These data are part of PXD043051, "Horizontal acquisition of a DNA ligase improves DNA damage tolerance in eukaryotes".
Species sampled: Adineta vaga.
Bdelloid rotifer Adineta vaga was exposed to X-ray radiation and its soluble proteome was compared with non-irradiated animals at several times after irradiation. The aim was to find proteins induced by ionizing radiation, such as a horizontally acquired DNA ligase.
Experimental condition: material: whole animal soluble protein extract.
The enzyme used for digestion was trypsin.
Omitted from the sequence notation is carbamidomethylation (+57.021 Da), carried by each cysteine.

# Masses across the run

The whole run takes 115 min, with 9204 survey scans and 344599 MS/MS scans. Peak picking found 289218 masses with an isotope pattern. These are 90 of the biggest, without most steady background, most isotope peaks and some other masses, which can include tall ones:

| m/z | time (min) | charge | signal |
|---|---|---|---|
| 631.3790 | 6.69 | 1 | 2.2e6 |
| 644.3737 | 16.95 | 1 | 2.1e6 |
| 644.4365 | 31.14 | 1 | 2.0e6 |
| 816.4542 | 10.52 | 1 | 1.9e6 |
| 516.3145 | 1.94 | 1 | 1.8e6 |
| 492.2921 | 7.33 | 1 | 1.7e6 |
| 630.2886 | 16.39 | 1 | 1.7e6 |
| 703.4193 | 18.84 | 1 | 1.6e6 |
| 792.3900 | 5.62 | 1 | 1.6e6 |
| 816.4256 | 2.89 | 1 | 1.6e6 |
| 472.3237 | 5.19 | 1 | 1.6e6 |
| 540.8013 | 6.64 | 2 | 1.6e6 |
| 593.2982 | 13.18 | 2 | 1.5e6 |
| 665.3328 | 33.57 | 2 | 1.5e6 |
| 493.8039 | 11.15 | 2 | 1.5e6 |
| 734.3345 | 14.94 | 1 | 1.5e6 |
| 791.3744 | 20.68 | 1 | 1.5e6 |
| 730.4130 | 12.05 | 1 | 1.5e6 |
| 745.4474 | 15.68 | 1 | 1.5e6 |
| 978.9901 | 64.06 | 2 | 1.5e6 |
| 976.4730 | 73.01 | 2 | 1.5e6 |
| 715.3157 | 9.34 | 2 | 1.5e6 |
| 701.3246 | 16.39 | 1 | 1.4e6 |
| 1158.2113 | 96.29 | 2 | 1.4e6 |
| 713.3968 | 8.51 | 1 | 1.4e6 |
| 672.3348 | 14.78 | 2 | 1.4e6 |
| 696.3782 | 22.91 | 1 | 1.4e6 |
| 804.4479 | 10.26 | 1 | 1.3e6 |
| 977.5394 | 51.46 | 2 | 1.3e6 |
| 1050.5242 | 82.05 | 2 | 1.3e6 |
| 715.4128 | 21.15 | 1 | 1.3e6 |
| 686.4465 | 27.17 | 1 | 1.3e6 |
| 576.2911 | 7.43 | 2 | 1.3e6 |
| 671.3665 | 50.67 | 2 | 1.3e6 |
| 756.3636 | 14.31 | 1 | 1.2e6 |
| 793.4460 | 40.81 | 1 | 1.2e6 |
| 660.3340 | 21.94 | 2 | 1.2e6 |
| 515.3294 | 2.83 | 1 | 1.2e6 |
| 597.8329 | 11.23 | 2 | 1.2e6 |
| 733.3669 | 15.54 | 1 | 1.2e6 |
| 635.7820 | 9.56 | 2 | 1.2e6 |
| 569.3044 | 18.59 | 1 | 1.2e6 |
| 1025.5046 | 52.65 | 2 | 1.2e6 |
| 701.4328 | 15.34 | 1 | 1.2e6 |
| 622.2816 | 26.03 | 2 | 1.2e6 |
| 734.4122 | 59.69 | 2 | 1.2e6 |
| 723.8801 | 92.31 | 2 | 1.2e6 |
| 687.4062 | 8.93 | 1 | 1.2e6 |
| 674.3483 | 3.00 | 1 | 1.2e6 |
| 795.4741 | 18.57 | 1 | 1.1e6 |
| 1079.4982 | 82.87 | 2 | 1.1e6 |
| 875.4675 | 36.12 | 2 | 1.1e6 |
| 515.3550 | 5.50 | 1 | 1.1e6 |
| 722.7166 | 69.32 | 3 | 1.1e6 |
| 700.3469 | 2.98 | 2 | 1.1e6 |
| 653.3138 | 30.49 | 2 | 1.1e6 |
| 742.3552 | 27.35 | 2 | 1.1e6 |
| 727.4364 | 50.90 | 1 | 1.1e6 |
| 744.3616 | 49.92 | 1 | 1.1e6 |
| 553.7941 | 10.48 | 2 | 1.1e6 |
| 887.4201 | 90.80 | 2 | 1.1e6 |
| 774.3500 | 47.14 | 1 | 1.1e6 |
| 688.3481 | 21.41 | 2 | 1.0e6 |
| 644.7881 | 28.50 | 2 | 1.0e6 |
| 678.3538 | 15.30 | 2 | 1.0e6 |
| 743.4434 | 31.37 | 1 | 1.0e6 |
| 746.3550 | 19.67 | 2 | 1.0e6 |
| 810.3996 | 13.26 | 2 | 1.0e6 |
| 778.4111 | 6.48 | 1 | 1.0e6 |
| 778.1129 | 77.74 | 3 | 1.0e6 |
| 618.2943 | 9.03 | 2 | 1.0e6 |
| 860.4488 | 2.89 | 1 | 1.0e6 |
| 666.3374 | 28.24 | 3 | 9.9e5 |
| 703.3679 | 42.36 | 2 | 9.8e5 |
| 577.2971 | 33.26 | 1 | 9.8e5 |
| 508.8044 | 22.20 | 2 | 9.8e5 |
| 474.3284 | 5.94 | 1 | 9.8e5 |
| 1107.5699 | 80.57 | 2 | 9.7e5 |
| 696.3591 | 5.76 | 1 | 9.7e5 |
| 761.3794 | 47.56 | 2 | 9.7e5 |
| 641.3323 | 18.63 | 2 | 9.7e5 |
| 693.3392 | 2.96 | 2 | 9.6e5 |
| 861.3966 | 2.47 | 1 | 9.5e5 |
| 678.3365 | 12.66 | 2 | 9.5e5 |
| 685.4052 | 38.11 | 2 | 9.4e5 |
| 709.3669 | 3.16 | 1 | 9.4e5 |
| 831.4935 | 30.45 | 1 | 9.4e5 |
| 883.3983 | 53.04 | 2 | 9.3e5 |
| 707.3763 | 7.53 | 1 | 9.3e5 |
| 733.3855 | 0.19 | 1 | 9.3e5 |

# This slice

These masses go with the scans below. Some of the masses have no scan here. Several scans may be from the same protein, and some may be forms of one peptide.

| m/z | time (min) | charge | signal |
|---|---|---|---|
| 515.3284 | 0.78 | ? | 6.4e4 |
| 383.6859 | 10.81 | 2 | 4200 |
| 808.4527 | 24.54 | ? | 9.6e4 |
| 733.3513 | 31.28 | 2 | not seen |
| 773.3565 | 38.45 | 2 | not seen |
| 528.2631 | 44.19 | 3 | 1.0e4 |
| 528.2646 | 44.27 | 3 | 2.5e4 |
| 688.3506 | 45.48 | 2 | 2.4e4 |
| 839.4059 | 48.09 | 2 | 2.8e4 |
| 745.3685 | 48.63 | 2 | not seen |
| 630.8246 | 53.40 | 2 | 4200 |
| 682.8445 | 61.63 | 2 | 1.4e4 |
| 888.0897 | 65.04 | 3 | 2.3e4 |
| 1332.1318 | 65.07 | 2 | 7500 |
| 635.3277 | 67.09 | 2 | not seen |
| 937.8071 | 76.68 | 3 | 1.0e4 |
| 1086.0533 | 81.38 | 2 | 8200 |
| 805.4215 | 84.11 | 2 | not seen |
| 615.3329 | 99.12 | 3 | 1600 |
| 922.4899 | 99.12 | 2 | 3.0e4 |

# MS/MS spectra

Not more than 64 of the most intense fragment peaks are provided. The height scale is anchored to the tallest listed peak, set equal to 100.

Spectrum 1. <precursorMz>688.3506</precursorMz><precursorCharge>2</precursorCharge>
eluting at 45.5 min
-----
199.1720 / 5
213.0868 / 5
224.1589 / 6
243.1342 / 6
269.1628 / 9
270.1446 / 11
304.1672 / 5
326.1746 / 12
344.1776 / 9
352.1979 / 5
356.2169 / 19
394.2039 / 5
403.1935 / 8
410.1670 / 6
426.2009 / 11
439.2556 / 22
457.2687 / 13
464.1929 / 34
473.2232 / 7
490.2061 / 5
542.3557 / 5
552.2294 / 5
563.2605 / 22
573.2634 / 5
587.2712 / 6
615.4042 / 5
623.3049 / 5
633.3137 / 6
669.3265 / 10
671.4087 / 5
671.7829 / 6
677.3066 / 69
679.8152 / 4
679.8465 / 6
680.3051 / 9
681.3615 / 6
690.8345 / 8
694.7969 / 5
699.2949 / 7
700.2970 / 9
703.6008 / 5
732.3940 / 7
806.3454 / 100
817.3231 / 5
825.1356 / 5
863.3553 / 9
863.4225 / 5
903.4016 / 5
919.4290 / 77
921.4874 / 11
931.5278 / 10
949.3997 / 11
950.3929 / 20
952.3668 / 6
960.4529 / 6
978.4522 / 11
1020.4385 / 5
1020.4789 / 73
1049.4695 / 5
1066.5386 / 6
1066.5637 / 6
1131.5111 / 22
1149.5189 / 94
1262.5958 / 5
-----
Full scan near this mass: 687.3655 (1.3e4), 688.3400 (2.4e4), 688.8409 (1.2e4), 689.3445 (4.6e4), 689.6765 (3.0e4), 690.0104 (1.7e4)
Peptide call: LIETLENVCER (99%)
Source protein: DUF3456 domain-containing protein (XAT740_LOCUS30622, A0A815G751, Adineta ricciae)
Identified fragments:
m/z 464.1929: y3+
m/z 563.2605: y4+
m/z 677.3066: y5+
m/z 806.3454: y6+
m/z 919.4290: y7+
m/z 1020.4789: y8+
m/z 1149.5189: y9+
m/z 1262.5958: y10+
m/z 356.2169: b3+
m/z 457.2687: b4+
m/z 1131.5111: y9-H2O+
m/z 439.2556: b4-H2O+
m/z 243.1342: internal-IE
m/z 473.2232: internal-ETLE

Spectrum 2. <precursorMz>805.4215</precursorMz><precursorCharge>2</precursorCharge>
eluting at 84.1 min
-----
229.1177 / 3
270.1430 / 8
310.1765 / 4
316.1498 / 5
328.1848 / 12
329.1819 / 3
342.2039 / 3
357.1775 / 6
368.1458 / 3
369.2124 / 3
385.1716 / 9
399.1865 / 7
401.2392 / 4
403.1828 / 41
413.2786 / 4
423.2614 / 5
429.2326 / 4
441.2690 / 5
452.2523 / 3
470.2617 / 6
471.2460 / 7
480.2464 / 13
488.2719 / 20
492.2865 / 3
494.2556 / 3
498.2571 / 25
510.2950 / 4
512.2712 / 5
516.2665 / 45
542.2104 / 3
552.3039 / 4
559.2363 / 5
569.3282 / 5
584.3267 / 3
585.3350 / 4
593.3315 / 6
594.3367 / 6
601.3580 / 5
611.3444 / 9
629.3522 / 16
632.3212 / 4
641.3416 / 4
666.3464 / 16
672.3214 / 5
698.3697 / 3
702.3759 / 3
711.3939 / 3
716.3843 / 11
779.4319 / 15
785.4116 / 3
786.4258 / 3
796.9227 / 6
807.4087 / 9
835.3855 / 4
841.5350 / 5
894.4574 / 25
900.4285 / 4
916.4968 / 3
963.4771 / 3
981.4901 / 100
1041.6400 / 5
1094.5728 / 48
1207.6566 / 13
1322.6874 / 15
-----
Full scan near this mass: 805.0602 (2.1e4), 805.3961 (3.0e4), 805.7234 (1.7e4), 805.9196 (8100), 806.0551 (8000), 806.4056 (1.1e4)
Peptide call: STVDLISDLNELYK (99%)
Source protein: Negative elongation factor D (EDS130_LOCUS3628, A0A813R4M2, Adineta ricciae)
Identified fragments:
m/z 310.1765: y2+
m/z 423.2614: y3+
m/z 552.3039: y4+
m/z 666.3464: y5+
m/z 779.4319: y6+
m/z 894.4574: y7+
m/z 981.4901: y8+
m/z 1094.5728: y9+
m/z 1207.6566: y10+
m/z 1322.6874: y11+
m/z 403.1828: b4+
m/z 516.2665: b5+
m/z 629.3522: b6+
m/z 716.3843: b7+
m/z 963.4771: y8-H2O+
m/z 702.3759: y12-H2O++
m/z 270.1430: b3-H2O+
m/z 385.1716: b4-H2O+
m/z 498.2571: b5-H2O+
m/z 611.3444: b6-H2O+
m/z 698.3697: b7-H2O+
m/z 488.2719: a5+
m/z 601.3580: a6+
m/z 229.1177: internal-DL
m/z 316.1498: internal-TVD
m/z 328.1848: internal-VDL
m/z 342.2039: internal-DLI
m/z 357.1775: internal-LNE
m/z 429.2326: internal-TVDL
m/z 441.2690: internal-VDLI
m/z 470.2617: internal-LNEL

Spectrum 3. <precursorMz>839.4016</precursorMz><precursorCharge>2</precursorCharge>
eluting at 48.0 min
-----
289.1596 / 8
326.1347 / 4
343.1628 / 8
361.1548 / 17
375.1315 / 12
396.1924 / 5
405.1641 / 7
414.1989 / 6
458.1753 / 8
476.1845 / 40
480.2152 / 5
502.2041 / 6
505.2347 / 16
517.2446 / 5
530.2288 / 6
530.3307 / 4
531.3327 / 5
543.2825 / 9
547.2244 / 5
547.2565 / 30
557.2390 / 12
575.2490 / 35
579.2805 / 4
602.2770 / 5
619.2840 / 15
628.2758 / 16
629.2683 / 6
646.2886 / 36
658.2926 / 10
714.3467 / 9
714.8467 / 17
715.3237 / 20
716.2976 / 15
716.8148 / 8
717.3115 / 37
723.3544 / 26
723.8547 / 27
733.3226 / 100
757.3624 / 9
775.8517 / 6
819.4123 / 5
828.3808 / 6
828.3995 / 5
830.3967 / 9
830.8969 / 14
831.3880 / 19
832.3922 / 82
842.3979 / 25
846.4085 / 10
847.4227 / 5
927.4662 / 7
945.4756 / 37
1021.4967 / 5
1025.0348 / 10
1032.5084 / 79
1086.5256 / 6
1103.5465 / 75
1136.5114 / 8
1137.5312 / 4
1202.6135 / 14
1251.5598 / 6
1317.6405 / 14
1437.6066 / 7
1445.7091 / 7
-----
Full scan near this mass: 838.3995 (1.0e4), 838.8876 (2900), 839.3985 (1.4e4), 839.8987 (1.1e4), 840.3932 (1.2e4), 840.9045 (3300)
Peptide call: TMQDVASLVNNSENR (99%)
Source protein: 26S proteasome non-ATPase regulatory subunit 9 (JYZ213_LOCUS29606, A0A815A1L9, Adineta steineri)
Identified fragments:
m/z 289.1596: y2+
m/z 505.2347: y4+
m/z 619.2840: y5+
m/z 832.3922: y7+
m/z 1032.5084: y9+
m/z 1103.5465: y10+
m/z 1202.6135: y11+
m/z 1317.6405: y12+
m/z 1445.7091: y13+
m/z 723.3544: y13++
m/z 361.1548: b3+
m/z 476.1845: b4+
m/z 575.2490: b5+
m/z 646.2886: b6+
m/z 733.3226: b7+
m/z 846.4085: b8+
m/z 945.4756: b9+
m/z 715.3237: y6-H2O+
m/z 1086.5256: y10-NH3+
m/z 714.3467: y13-H2O++
m/z 714.8467: y13-NH3++
m/z 458.1753: b4-H2O+
m/z 557.2390: b5-H2O+
m/z 628.2758: b6-H2O+
m/z 629.2683: b6-NH3+
m/z 716.2976: b7-NH3+
m/z 828.3995: b8-H2O+
m/z 927.4662: b9-H2O+
m/z 547.2565: a5+
m/z 830.3967: precursor-H2O++
m/z 830.8969: precursor-NH3++
m/z 343.1628: internal-QDV
m/z 375.1315: internal-MQD
m/z 414.1989: internal-QDVA
m/z 723.8547: y13++ 13C

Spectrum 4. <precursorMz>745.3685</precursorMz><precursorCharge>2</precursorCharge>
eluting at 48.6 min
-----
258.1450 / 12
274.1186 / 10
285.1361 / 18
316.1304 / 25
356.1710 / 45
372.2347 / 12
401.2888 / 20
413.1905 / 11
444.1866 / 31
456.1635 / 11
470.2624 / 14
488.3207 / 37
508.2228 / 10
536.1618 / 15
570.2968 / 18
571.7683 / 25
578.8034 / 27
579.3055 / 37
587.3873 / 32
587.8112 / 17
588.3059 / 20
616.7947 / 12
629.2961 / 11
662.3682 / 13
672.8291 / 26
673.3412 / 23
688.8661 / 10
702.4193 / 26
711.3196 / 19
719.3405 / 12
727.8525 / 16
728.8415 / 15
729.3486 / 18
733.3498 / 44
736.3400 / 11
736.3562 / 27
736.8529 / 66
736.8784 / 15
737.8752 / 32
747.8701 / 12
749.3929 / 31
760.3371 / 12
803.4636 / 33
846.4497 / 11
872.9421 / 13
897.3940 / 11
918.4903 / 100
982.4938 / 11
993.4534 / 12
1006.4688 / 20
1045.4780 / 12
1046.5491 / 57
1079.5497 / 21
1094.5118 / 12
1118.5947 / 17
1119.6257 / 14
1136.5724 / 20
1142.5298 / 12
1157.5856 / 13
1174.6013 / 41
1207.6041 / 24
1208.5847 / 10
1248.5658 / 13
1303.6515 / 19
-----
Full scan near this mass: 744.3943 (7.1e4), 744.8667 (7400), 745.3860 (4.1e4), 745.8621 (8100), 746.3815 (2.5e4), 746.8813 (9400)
Peptide call: WEQQDTDVSLIR (99%)
Source protein: Negative elongation factor D (EDS130_LOCUS3628, A0A813R4M2, Adineta ricciae)
Identified fragments:
m/z 401.2888: y3+
m/z 488.3207: y4+
m/z 587.3873: y5+
m/z 702.4193: y6+
m/z 803.4636: y7+
m/z 918.4903: y8+
m/z 1046.5491: y9+
m/z 1174.6013: y10+
m/z 587.8112: y10++
m/z 1303.6515: y11+
m/z 316.1304: b2+
m/z 444.1866: b3+
m/z 1157.5856: y10-NH3+
m/z 578.8034: y10-H2O++
m/z 736.3562: precursor-H2O++
m/z 736.8529: precursor-NH3++
m/z 579.3055: y10-H2O++ 13C

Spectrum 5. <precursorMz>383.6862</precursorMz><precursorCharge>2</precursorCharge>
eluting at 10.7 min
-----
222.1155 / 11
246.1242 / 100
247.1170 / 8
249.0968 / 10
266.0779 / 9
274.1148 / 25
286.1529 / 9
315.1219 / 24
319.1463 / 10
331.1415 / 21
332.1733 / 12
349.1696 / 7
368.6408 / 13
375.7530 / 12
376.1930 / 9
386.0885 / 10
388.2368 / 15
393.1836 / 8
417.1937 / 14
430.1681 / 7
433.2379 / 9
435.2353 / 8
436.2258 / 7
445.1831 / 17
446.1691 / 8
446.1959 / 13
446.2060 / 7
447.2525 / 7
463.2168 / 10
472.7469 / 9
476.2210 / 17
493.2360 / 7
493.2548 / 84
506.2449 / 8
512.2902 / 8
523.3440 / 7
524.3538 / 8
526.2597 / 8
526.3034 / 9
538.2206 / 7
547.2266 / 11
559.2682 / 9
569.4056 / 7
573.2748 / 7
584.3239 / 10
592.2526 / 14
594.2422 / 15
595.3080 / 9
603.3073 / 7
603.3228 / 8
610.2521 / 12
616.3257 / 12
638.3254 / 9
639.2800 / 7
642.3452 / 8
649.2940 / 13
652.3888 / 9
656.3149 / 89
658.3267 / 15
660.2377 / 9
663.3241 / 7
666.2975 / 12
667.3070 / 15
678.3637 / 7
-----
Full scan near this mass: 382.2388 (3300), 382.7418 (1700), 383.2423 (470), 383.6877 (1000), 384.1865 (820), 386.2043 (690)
Peptide call: no reliable match

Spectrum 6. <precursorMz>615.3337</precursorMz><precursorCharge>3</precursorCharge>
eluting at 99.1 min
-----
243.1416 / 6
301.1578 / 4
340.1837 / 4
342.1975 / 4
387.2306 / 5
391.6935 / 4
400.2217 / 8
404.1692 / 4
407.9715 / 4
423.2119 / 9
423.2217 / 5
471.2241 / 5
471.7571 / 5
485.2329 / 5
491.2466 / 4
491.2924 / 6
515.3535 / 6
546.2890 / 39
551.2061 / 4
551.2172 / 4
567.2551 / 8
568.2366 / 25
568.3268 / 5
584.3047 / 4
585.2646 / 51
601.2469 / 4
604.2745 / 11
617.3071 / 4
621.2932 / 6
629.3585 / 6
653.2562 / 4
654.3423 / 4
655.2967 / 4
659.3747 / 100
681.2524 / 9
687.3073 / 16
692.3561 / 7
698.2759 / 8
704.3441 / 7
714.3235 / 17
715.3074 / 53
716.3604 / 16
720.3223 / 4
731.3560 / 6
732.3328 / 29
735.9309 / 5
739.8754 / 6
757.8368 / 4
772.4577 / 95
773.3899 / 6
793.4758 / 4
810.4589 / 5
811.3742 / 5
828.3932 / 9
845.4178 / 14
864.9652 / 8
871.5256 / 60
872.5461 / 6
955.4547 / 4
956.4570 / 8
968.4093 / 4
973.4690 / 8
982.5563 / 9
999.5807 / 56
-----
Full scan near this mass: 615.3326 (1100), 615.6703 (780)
Peptide call: QLDNNFIQVLLEELR (99%)
Source protein: Vacuolar protein-sorting-associated protein 25 (BJG266_LOCUS16441, A0A814HJR1, Adineta steineri)
Identified fragments:
m/z 546.2890: y4+
m/z 659.3747: y5+
m/z 772.4577: y6+
m/z 871.5256: y7+
m/z 999.5807: y8+
m/z 471.2241: b4+
m/z 585.2646: b5+
m/z 732.3328: b6+
m/z 845.4178: b7+
m/z 973.4690: b8+
m/z 400.2217: y3-NH3+
m/z 982.5563: y8-NH3+
m/z 491.2924: y8-H2O++
m/z 567.2551: b5-H2O+
m/z 568.2366: b5-NH3+
m/z 714.3235: b6-H2O+
m/z 715.3074: b6-NH3+
m/z 828.3932: b7-NH3+
m/z 956.4570: b8-NH3+

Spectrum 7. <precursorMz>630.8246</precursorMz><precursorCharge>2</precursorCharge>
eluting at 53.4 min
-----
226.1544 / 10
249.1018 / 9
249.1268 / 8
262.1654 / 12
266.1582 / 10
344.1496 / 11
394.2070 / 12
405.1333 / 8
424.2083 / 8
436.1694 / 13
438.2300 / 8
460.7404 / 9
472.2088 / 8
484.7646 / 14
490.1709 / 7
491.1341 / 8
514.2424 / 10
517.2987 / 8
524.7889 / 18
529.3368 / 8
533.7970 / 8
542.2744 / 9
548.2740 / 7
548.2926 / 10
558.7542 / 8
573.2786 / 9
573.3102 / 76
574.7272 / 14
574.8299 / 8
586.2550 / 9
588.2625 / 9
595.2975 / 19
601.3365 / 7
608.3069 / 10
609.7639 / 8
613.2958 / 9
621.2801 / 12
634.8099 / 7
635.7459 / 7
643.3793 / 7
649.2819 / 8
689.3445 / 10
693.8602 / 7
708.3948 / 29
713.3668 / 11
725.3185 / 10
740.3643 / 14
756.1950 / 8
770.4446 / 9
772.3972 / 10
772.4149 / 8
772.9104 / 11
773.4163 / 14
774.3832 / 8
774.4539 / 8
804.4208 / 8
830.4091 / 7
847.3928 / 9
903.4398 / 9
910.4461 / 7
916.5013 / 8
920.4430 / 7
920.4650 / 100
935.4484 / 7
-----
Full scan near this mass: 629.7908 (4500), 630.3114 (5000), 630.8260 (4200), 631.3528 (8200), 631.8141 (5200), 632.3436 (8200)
Peptide call: no reliable match

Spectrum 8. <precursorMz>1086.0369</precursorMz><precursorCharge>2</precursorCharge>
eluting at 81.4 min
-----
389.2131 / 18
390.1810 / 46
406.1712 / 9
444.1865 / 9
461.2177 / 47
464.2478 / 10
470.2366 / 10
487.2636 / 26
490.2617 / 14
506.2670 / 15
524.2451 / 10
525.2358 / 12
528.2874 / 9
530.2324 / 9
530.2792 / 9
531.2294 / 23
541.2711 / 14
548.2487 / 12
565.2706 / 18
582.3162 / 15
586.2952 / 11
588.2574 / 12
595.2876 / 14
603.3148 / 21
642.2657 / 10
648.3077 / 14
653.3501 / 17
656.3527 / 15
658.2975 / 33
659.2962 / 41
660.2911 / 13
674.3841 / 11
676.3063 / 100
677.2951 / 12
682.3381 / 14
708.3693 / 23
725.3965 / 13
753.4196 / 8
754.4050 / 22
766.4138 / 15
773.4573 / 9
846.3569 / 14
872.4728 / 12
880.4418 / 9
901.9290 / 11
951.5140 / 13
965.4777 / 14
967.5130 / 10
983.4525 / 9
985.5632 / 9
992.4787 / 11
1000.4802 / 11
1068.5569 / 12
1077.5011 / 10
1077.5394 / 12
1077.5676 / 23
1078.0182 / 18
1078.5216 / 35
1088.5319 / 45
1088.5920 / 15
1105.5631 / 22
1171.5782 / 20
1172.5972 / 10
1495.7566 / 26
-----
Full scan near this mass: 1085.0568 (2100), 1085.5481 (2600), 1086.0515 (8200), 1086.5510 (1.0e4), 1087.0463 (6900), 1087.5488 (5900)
Peptide call: NQFASQPQVYNQFLDIMK (40%)
Identified fragments:
m/z 506.2670: y4+
m/z 766.4138: y6+
m/z 1171.5782: y9+
m/z 586.2952: y9++
m/z 1495.7566: y12+
m/z 390.1810: b3+
m/z 461.2177: b4+
m/z 548.2487: b5+
m/z 676.3063: b6+
m/z 1000.4802: b9+
m/z 444.1865: b4-NH3+
m/z 530.2324: b5-H2O+
m/z 531.2294: b5-NH3+
m/z 658.2975: b6-H2O+
m/z 983.4525: b9-NH3+
m/z 648.3077: a6+
m/z 1077.5011: precursor-NH3++
m/z 406.1712: internal-YNQ

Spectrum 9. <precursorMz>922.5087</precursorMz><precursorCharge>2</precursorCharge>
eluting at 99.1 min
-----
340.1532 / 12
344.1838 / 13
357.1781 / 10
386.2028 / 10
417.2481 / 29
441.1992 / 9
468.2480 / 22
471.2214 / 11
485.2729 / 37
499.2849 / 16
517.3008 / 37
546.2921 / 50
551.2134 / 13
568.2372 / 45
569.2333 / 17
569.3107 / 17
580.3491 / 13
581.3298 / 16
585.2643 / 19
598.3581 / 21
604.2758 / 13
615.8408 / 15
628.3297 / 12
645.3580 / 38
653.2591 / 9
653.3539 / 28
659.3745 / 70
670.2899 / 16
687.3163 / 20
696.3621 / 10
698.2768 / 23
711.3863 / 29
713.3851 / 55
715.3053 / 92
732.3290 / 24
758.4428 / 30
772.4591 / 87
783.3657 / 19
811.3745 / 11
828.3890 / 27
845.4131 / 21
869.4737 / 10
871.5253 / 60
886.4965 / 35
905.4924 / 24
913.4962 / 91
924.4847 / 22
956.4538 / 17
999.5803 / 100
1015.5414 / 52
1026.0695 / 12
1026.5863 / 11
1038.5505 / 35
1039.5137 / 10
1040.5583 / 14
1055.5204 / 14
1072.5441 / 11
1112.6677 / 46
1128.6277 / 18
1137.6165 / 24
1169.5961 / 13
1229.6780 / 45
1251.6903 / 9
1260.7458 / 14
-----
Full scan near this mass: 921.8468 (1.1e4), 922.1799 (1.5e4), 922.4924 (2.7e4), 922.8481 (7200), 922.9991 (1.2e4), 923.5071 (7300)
The same neutral mass as scan 6, at another charge and at about the same time. Recurring here: scan 6's b5+, b6+, b7+, y4+, y5+, y6+, y7+ and y8+.
Peptide call: QLDNNFIQVLLEELR (90%)
Source protein: Vacuolar protein-sorting-associated protein 25 (BJG266_LOCUS16441, A0A814HJR1, Adineta steineri)
Identified fragments:
m/z 417.2481: y3+
m/z 546.2921: y4+
m/z 659.3745: y5+
m/z 772.4591: y6+
m/z 871.5253: y7+
m/z 999.5803: y8+
m/z 1112.6677: y9+
m/z 357.1781: b3+
m/z 471.2214: b4+
m/z 585.2643: b5+
m/z 732.3290: b6+
m/z 845.4131: b7+
m/z 1072.5441: b9+
m/z 340.1532: b3-NH3+
m/z 568.2372: b5-NH3+
m/z 715.3053: b6-NH3+
m/z 828.3890: b7-NH3+
m/z 956.4538: b8-NH3+
m/z 1055.5204: b9-NH3+
m/z 913.4962: precursor-H2O++
Probably co-isolated: TLGNVIDPLDVINGITLEKLQEQLK (3+, m/z 921.85): b4+ 386.2028, b5+ 485.2729, y4+ 517.3008, b6+ 598.3581, y5+ 645.3580, b7+ 713.3851, y6+ 758.4428, b10+ 1038.5505, b11+ 1137.6165

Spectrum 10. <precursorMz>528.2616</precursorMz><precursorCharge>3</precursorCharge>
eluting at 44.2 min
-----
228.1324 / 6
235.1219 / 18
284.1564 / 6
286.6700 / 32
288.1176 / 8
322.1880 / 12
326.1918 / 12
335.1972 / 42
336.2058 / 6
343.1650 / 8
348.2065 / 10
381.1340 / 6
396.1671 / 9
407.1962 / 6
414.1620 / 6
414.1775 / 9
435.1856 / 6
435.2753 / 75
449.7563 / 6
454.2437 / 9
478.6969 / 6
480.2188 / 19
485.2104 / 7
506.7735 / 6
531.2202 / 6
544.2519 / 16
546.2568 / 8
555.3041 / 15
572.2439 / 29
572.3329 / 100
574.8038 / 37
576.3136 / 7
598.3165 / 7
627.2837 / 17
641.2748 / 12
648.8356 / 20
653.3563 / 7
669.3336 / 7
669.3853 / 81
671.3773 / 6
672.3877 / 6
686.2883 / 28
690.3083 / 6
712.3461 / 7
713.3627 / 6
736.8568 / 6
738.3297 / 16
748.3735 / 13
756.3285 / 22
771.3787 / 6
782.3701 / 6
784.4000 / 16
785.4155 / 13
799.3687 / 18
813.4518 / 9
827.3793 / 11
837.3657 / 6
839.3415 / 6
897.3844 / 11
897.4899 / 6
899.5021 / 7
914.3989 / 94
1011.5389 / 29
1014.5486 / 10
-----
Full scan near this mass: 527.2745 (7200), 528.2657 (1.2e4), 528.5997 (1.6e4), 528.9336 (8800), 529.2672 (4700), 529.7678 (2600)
Peptide call: SAEFHNIDPHLFR (99%)
Source protein: Vacuolar protein-sorting-associated protein 25 (BJG266_LOCUS16441, A0A814HJR1, Adineta steineri)
Identified fragments:
m/z 322.1880: y2+
m/z 435.2753: y3+
m/z 572.3329: y4+
m/z 286.6700: y4++
m/z 669.3853: y5+
m/z 335.1972: y5++
m/z 784.4000: y6+
m/z 897.4899: y7+
m/z 1011.5389: y8+
m/z 574.8038: y9++
m/z 748.3735: y12++
m/z 288.1176: b3+
m/z 435.1856: b4+
m/z 572.2439: b5+
m/z 686.2883: b6+
m/z 799.3687: b7+
m/z 914.3989: b8+
m/z 555.3041: y4-NH3+
m/z 897.3844: b8-NH3+
m/z 544.2519: a5+
m/z 771.3787: a7+
m/z 228.1324: internal-NI
m/z 396.1671: internal-EFH-H2O
m/z 414.1775: internal-EFH
m/z 480.2188: internal-HNID
m/z 485.2104: internal-AEFH

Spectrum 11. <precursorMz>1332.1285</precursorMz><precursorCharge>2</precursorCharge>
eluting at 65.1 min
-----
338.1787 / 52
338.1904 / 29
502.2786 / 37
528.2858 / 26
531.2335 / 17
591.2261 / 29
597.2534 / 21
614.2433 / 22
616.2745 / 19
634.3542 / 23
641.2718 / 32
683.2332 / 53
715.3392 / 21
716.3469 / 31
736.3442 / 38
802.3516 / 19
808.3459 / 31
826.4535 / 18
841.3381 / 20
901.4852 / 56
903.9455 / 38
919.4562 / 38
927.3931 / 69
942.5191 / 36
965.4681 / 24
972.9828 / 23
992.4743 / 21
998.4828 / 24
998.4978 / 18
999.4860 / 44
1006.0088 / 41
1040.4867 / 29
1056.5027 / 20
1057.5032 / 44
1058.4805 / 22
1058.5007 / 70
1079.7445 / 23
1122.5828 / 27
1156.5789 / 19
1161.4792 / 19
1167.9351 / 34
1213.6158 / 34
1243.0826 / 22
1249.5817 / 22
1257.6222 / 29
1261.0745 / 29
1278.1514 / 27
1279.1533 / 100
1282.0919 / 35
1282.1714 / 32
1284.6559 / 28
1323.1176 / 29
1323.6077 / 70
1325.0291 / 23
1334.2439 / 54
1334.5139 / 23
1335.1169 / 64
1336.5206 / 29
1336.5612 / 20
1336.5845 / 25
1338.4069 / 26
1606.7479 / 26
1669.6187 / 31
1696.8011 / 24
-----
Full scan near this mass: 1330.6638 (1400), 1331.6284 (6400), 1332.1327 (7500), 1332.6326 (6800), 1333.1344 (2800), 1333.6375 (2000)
Peptide call: STVTCLAWHPNNQLLAVGSCDYR with an M+1 precursor (55%)
Source protein: Arp2/3 complex 41 kDa subunit (XAT740_LOCUS8063, A0A813ZRV5, Adineta ricciae), if the peptide is right
Identified fragments:
m/z 338.1787: y2+
m/z 927.3931: y8+
m/z 1040.4867: y9+
m/z 1606.7479: y14+
m/z 965.4681: y16++
m/z 1057.5032: y18++
m/z 1056.5027: b9+
m/z 903.9455: b16++
m/z 683.2332: y5-NH3+
m/z 992.4743: y17-NH3++
m/z 531.2335: b5-H2O+
m/z 715.3392: b7-H2O+
m/z 1249.5817: b11-H2O+
m/z 972.9828: b18-H2O++
m/z 1323.1176: precursor-NH3++
m/z 716.3469: b7-H2O+ 13C
m/z 1323.6077: precursor-NH3++ 13C

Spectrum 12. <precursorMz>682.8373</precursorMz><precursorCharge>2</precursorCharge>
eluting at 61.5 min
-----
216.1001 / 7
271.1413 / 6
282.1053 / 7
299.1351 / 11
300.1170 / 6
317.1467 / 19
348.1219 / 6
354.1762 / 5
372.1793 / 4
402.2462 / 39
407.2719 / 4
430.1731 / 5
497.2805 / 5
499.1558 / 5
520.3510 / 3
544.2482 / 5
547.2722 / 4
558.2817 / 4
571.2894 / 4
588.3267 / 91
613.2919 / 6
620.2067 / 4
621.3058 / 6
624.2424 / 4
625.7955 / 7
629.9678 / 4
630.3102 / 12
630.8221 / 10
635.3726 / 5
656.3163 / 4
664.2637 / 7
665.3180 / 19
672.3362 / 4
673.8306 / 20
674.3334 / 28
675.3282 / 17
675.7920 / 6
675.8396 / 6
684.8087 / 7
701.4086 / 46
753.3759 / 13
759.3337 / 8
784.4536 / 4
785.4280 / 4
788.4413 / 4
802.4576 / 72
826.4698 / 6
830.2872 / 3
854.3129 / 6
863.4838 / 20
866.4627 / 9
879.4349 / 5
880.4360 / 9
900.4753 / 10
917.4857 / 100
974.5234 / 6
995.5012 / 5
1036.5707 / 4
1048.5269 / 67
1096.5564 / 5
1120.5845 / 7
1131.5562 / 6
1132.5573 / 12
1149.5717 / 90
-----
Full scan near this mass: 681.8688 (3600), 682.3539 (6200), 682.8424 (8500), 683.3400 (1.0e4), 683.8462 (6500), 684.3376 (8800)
Peptide call: SQTMDTLWNLR (99%)
Source protein: DUF3456 domain-containing protein (XAT740_LOCUS30622, A0A815G751, Adineta ricciae)
Identified fragments:
m/z 402.2462: y3+
m/z 588.3267: y4+
m/z 701.4086: y5+
m/z 802.4576: y6+
m/z 917.4857: y7+
m/z 1048.5269: y8+
m/z 1149.5717: y9+
m/z 216.1001: b2+
m/z 317.1467: b3+
m/z 664.2637: b6+
m/z 784.4536: y6-H2O+
m/z 785.4280: y6-NH3+
m/z 1131.5562: y9-H2O+
m/z 1132.5573: y9-NH3+
m/z 630.3102: y10-H2O++
m/z 299.1351: b3-H2O+
m/z 300.1170: b3-NH3+
m/z 430.1731: b4-H2O+
m/z 759.3337: b7-H2O+
m/z 673.8306: precursor-H2O++
m/z 348.1219: internal-TMD
m/z 674.3334: precursor-H2O++ 13C

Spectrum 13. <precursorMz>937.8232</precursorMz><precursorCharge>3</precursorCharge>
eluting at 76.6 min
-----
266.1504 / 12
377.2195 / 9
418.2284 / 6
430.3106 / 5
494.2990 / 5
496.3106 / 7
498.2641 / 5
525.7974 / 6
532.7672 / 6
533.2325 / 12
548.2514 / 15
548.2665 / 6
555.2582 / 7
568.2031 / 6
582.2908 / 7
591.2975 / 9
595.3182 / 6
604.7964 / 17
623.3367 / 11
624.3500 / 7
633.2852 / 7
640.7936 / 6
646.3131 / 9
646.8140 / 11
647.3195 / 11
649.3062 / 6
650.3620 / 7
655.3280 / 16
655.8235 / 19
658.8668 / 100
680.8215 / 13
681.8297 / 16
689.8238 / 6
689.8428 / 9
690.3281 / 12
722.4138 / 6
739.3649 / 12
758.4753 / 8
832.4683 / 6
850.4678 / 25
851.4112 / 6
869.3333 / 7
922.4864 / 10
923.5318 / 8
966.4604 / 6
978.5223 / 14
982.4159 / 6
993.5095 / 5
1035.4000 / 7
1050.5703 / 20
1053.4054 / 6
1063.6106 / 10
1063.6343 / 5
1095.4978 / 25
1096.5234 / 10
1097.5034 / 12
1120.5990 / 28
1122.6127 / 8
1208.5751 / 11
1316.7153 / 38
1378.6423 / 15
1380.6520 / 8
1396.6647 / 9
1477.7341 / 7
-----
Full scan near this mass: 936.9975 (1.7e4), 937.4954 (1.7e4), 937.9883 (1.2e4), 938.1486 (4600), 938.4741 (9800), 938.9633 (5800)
Peptide call: LLVDSGHEDEITSVPVAAQQVEVFTK (99%)
Source protein: Negative elongation factor D (EDS130_LOCUS3628, A0A813R4M2, Adineta ricciae)
Identified fragments:
m/z 494.2990: y4+
m/z 623.3367: y5+
m/z 722.4138: y6+
m/z 850.4678: y7+
m/z 978.5223: y8+
m/z 1120.5990: y10+
m/z 1316.7153: y12+
m/z 658.8668: y12++
m/z 851.4112: b8+
m/z 966.4604: b9+
m/z 1095.4978: b10+
m/z 548.2514: b10++
m/z 1208.5751: b11+
m/z 604.7964: b11++
m/z 655.3280: b12++
m/z 1396.6647: b13+
m/z 377.2195: y3-H2O+
m/z 832.4683: y7-H2O+
m/z 650.3620: y12-NH3++
m/z 646.3131: b12-H2O++
m/z 1378.6423: b13-H2O+
m/z 689.8238: b13-H2O++
m/z 1477.7341: b14-H2O+
m/z 739.3649: b14-H2O++
m/z 595.3182: internal-PVAAQQ
m/z 646.8140: b12-H2O++ 13C
m/z 647.3195: b12-H2O++ 13C2
m/z 655.8235: b12++ 13C

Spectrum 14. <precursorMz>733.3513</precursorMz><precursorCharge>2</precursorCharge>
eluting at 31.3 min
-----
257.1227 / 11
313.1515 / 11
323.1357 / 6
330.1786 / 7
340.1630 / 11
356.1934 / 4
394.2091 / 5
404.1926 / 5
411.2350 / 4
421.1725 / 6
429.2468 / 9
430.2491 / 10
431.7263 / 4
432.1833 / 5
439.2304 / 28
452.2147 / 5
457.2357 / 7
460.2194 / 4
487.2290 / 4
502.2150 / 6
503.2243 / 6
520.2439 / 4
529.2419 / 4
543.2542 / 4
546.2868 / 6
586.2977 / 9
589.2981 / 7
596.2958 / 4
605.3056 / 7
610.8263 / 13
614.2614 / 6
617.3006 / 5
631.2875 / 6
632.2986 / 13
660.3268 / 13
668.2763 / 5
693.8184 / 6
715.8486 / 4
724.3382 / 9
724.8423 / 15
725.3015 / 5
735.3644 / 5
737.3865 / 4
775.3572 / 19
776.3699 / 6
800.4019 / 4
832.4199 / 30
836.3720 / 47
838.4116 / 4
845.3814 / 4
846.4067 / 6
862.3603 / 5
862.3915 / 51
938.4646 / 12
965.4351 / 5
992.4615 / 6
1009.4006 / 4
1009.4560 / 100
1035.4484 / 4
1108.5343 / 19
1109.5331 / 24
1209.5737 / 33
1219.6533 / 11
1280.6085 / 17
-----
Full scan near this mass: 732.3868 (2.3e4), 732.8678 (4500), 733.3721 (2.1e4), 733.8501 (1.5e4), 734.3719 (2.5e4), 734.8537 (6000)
Peptide call: GQATVFSDNGADGVK (99%)
Source protein: Vacuolar protein-sorting-associated protein 25 (BJG266_LOCUS16441, A0A814HJR1, Adineta steineri)
Identified fragments:
m/z 546.2868: y6+
m/z 660.3268: y7+
m/z 775.3572: y8+
m/z 862.3915: y9+
m/z 1009.4560: y10+
m/z 1108.5343: y11+
m/z 1209.5737: y12+
m/z 1280.6085: y13+
m/z 257.1227: b3+
m/z 457.2357: b5+
m/z 596.2958: y12-H2O++
m/z 632.2986: y13-NH3++
m/z 340.1630: b4-H2O+
m/z 439.2304: b5-H2O+
m/z 586.2977: b6-H2O+
m/z 429.2468: a5+
m/z 724.3382: precursor-H2O++
m/z 724.8423: precursor-NH3++
m/z 1109.5331: y11+ 13C

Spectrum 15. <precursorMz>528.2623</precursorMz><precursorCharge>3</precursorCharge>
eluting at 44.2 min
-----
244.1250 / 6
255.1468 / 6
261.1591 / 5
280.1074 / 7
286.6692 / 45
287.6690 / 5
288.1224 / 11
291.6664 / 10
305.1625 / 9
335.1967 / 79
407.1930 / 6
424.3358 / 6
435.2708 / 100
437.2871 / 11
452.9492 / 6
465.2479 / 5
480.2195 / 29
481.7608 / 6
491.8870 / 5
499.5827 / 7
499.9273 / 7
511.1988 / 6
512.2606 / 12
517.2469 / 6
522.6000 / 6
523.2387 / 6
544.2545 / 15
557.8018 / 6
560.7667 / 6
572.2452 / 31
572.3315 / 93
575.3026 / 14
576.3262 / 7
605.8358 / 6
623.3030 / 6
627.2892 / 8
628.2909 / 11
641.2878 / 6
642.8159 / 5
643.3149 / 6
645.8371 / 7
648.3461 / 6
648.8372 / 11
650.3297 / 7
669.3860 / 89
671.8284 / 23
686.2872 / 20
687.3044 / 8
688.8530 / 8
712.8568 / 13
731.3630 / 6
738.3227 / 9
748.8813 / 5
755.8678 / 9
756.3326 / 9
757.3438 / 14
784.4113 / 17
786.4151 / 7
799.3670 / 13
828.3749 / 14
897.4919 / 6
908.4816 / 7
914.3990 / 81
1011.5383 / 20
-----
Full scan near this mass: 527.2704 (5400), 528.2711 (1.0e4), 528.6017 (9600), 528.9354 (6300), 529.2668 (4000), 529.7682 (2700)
Same precursor as scan 10 and at about the same time. Shared peaks include that scan's y3+, y4+, y4++, y5+, y5++, y6+, y7+ and y8+.
Peptide call: SAEFHNIDPHLFR (99%)
Source protein: Vacuolar protein-sorting-associated protein 25 (BJG266_LOCUS16441, A0A814HJR1, Adineta steineri)
Identified fragments:
m/z 435.2708: y3+
m/z 572.3315: y4+
m/z 286.6692: y4++
m/z 669.3860: y5+
m/z 335.1967: y5++
m/z 784.4113: y6+
m/z 897.4919: y7+
m/z 1011.5383: y8+
m/z 648.3461: y10++
m/z 712.8568: y11++
m/z 288.1224: b3+
m/z 572.2452: b5+
m/z 686.2872: b6+
m/z 799.3670: b7+
m/z 914.3990: b8+
m/z 305.1625: y2-NH3+
m/z 544.2545: a5+
m/z 261.1591: internal-LF
m/z 480.2195: internal-HNID
m/z 512.2606: internal-FHNI

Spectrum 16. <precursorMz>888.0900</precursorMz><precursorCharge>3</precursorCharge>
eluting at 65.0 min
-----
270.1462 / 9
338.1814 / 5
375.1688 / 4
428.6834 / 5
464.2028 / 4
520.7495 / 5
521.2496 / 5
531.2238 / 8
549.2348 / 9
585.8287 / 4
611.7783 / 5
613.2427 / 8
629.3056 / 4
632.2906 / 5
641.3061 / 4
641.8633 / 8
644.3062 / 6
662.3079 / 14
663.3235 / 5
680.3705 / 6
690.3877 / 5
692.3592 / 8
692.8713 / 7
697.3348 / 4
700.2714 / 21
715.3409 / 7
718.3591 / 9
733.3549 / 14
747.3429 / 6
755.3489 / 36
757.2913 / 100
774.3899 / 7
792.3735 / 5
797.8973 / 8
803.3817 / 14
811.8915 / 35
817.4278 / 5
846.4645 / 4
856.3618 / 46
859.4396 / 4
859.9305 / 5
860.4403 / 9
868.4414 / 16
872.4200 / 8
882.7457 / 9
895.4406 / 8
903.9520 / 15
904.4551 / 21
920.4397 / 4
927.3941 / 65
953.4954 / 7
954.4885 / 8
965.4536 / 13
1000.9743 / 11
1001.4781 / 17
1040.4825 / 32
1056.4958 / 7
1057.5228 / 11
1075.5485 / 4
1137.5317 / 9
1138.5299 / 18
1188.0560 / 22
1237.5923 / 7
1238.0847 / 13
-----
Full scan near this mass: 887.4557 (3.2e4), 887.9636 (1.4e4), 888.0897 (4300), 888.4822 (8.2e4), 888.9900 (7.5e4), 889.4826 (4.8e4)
Peptide call: STVTCLAWHPNNQLLAVGSCDYR (98%)
Source protein: Arp2/3 complex 41 kDa subunit (XAT740_LOCUS8063, A0A813ZRV5, Adineta ricciae)
Identified fragments:
m/z 338.1814: y2+
m/z 613.2427: y4+
m/z 700.2714: y5+
m/z 757.2913: y6+
m/z 856.3618: y7+
m/z 428.6834: y7++
m/z 927.3941: y8+
m/z 464.2028: y8++
m/z 1040.4825: y9+
m/z 520.7495: y9++
m/z 872.4200: y15++
m/z 965.4536: y16++
m/z 1000.9743: y17++
m/z 1057.5228: y18++
m/z 1137.5317: y19++
m/z 1188.0560: y20++
m/z 792.3735: y20+++
m/z 1237.5923: y21++
m/z 549.2348: b5+
m/z 733.3549: b7+
m/z 1056.4958: b9+
m/z 755.3489: b13++
m/z 811.8915: b14++
m/z 868.4414: b15++
m/z 903.9520: b16++
m/z 953.4954: b17++
m/z 270.1462: b3-H2O+
m/z 531.2238: b5-H2O+
m/z 644.3062: b6-H2O+
m/z 715.3409: b7-H2O+
m/z 803.3817: b14-NH3++
m/z 859.4396: b15-H2O++
m/z 859.9305: b15-NH3++
m/z 895.4406: b16-NH3++
m/z 375.1688: internal-TCL
m/z 680.3705: internal-PNNQLL
m/z 521.2496: y9++ 13C
m/z 904.4551: b16++ 13C
m/z 1001.4781: y17++ 13C
m/z 1238.0847: y21++ 13C

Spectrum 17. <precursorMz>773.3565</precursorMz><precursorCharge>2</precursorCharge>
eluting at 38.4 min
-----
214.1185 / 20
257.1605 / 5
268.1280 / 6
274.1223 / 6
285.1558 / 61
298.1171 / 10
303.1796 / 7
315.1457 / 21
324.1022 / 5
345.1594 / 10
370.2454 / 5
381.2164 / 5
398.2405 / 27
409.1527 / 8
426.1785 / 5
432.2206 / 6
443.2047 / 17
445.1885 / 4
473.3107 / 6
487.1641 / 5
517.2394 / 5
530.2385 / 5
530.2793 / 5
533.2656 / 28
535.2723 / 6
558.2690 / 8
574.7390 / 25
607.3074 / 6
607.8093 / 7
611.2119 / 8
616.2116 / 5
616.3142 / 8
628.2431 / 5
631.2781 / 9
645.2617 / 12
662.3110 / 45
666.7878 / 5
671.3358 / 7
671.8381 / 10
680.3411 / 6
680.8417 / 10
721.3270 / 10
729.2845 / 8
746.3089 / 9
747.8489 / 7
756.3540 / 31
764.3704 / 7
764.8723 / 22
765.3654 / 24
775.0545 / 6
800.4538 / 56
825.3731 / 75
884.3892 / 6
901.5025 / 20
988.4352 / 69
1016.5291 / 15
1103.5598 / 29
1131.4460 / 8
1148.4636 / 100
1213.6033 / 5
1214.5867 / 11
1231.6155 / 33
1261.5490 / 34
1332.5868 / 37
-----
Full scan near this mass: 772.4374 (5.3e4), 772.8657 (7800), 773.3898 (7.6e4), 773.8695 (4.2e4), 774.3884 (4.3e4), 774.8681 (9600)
Peptide call: NVAICYYETEQR (99%)
Source protein: Arp2/3 complex 41 kDa subunit (XAT740_LOCUS8063, A0A813ZRV5, Adineta ricciae)
Identified fragments:
m/z 303.1796: y2+
m/z 432.2206: y3+
m/z 533.2656: y4+
m/z 662.3110: y5+
m/z 825.3731: y6+
m/z 988.4352: y7+
m/z 1148.4636: y8+
m/z 574.7390: y8++
m/z 1261.5490: y9+
m/z 631.2781: y9++
m/z 1332.5868: y10+
m/z 666.7878: y10++
m/z 214.1185: b2+
m/z 285.1558: b3+
m/z 398.2405: b4+
m/z 558.2690: b5+
m/z 721.3270: b6+
m/z 884.3892: b7+
m/z 1131.4460: y8-NH3+
m/z 268.1280: b3-NH3+
m/z 381.2164: b4-NH3+
m/z 257.1605: a3+
m/z 370.2454: a4+
m/z 274.1223: internal-IC
m/z 324.1022: internal-CY
m/z 345.1594: internal-AIC
m/z 487.1641: internal-CYY

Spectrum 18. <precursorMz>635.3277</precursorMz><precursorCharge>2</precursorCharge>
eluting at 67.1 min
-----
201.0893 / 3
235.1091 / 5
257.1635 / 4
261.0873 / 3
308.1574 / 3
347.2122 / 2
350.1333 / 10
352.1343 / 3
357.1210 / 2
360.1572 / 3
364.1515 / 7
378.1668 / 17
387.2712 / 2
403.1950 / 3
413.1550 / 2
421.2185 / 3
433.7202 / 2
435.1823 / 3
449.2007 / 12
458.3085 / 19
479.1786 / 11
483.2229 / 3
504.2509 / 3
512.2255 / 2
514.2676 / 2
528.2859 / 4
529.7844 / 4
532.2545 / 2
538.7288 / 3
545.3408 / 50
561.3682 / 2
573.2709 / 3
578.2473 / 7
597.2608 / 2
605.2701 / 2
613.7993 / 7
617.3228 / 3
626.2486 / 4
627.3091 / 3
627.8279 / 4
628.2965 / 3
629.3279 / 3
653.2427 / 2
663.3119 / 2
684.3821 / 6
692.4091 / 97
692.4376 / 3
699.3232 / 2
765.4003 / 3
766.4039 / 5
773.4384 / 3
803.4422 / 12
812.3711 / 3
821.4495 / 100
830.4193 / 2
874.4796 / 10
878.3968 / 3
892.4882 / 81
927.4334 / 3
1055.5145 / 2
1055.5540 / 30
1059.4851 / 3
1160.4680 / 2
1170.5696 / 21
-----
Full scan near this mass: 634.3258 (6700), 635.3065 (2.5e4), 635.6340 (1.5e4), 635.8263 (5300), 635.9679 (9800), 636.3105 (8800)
Peptide call: VDYAEFSALVR (99%)
Source protein: EF-hand domain-containing protein (EDS130_LOCUS11330, A0A814BVQ3, Adineta ricciae)
Identified fragments:
m/z 387.2712: y3+
m/z 458.3085: y4+
m/z 545.3408: y5+
m/z 692.4091: y6+
m/z 821.4495: y7+
m/z 892.4882: y8+
m/z 1055.5540: y9+
m/z 528.2859: y9++
m/z 1170.5696: y10+
m/z 378.1668: b3+
m/z 449.2007: b4+
m/z 578.2473: b5+
m/z 257.1635: y2-NH3+
m/z 803.4422: y7-H2O+
m/z 874.4796: y8-H2O+
m/z 360.1572: b3-H2O+
m/z 235.1091: internal-YA
m/z 350.1333: internal-DYA
m/z 364.1515: internal-YAE
m/z 479.1786: internal-DYAE

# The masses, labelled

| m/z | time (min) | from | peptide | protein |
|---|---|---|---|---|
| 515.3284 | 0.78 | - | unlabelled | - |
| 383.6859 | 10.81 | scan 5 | unlabelled | - |
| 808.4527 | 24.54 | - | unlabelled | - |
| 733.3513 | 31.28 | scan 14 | GQATVFSDNGADGVK | Vacuolar protein-sorting-associated protein 25 (A0A814HJR1) |
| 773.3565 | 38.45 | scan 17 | NVAICYYETEQR | Arp2/3 complex 41 kDa subunit (A0A813ZRV5) |
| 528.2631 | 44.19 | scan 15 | SAEFHNIDPHLFR | Vacuolar protein-sorting-associated protein 25 (A0A814HJR1) |
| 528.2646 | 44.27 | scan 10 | SAEFHNIDPHLFR | Vacuolar protein-sorting-associated protein 25 (A0A814HJR1) |
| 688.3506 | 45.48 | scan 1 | LIETLENVCER | DUF3456 domain-containing protein (A0A815G751) |
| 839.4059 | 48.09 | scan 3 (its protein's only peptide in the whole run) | TMQDVASLVNNSENR | 26S proteasome non-ATPase regulatory subunit 9 (A0A815A1L9) (rests on one peptide) |
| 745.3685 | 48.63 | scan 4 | WEQQDTDVSLIR | Negative elongation factor D (A0A813R4M2) |
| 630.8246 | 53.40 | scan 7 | unlabelled | - |
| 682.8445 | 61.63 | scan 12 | SQTMDTLWNLR | DUF3456 domain-containing protein (A0A815G751) |
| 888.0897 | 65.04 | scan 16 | STVTCLAWHPNNQLLAVGSCDYR | Arp2/3 complex 41 kDa subunit (A0A813ZRV5) |
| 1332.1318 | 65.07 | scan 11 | STVTCLAWHPNNQLLAVGSCDYR with an M+1 precursor (uncertain) | Arp2/3 complex 41 kDa subunit (A0A813ZRV5), if the peptide is right |
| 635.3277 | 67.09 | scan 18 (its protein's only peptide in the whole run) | VDYAEFSALVR | EF-hand domain-containing protein (A0A814BVQ3) (rests on one peptide) |
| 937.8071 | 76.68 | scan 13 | LLVDSGHEDEITSVPVAAQQVEVFTK | Negative elongation factor D (A0A813R4M2) |
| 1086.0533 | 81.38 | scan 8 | NQFASQPQVYNQFLDIMK (only a guess) | - |
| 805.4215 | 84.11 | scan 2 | STVDLISDLNELYK | Negative elongation factor D (A0A813R4M2) |
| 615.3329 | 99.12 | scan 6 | QLDNNFIQVLLEELR | Vacuolar protein-sorting-associated protein 25 (A0A814HJR1) |
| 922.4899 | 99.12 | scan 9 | QLDNNFIQVLLEELR | Vacuolar protein-sorting-associated protein 25 (A0A814HJR1) |

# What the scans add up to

- Scans 1 and 12: 2 peptides of DUF3456 domain-containing protein (XAT740_LOCUS30622, A0A815G751, Adineta ricciae). These scans cover residues 74-84 and 105-115 of its 214 residues.
- Scans 2, 4 and 13: 3 peptides of Negative elongation factor D (EDS130_LOCUS3628, A0A813R4M2, Adineta ricciae). These scans cover residues 144-169, 369-382 and 486-497 of its 558 residues.
- Scans 6, 9, 10, 14 and 15: 3 peptides of Vacuolar protein-sorting-associated protein 25 (BJG266_LOCUS16441, A0A814HJR1, Adineta steineri). These scans cover residues 70-84, 140-152 and 162-176 of its 178 residues.
- Scans 16 and 17: 2 peptides of Arp2/3 complex 41 kDa subunit (XAT740_LOCUS8063, A0A813ZRV5, Adineta ricciae). These scans cover residues 121-132 and 145-167 of its 372 residues. Scan 11 may belong here too.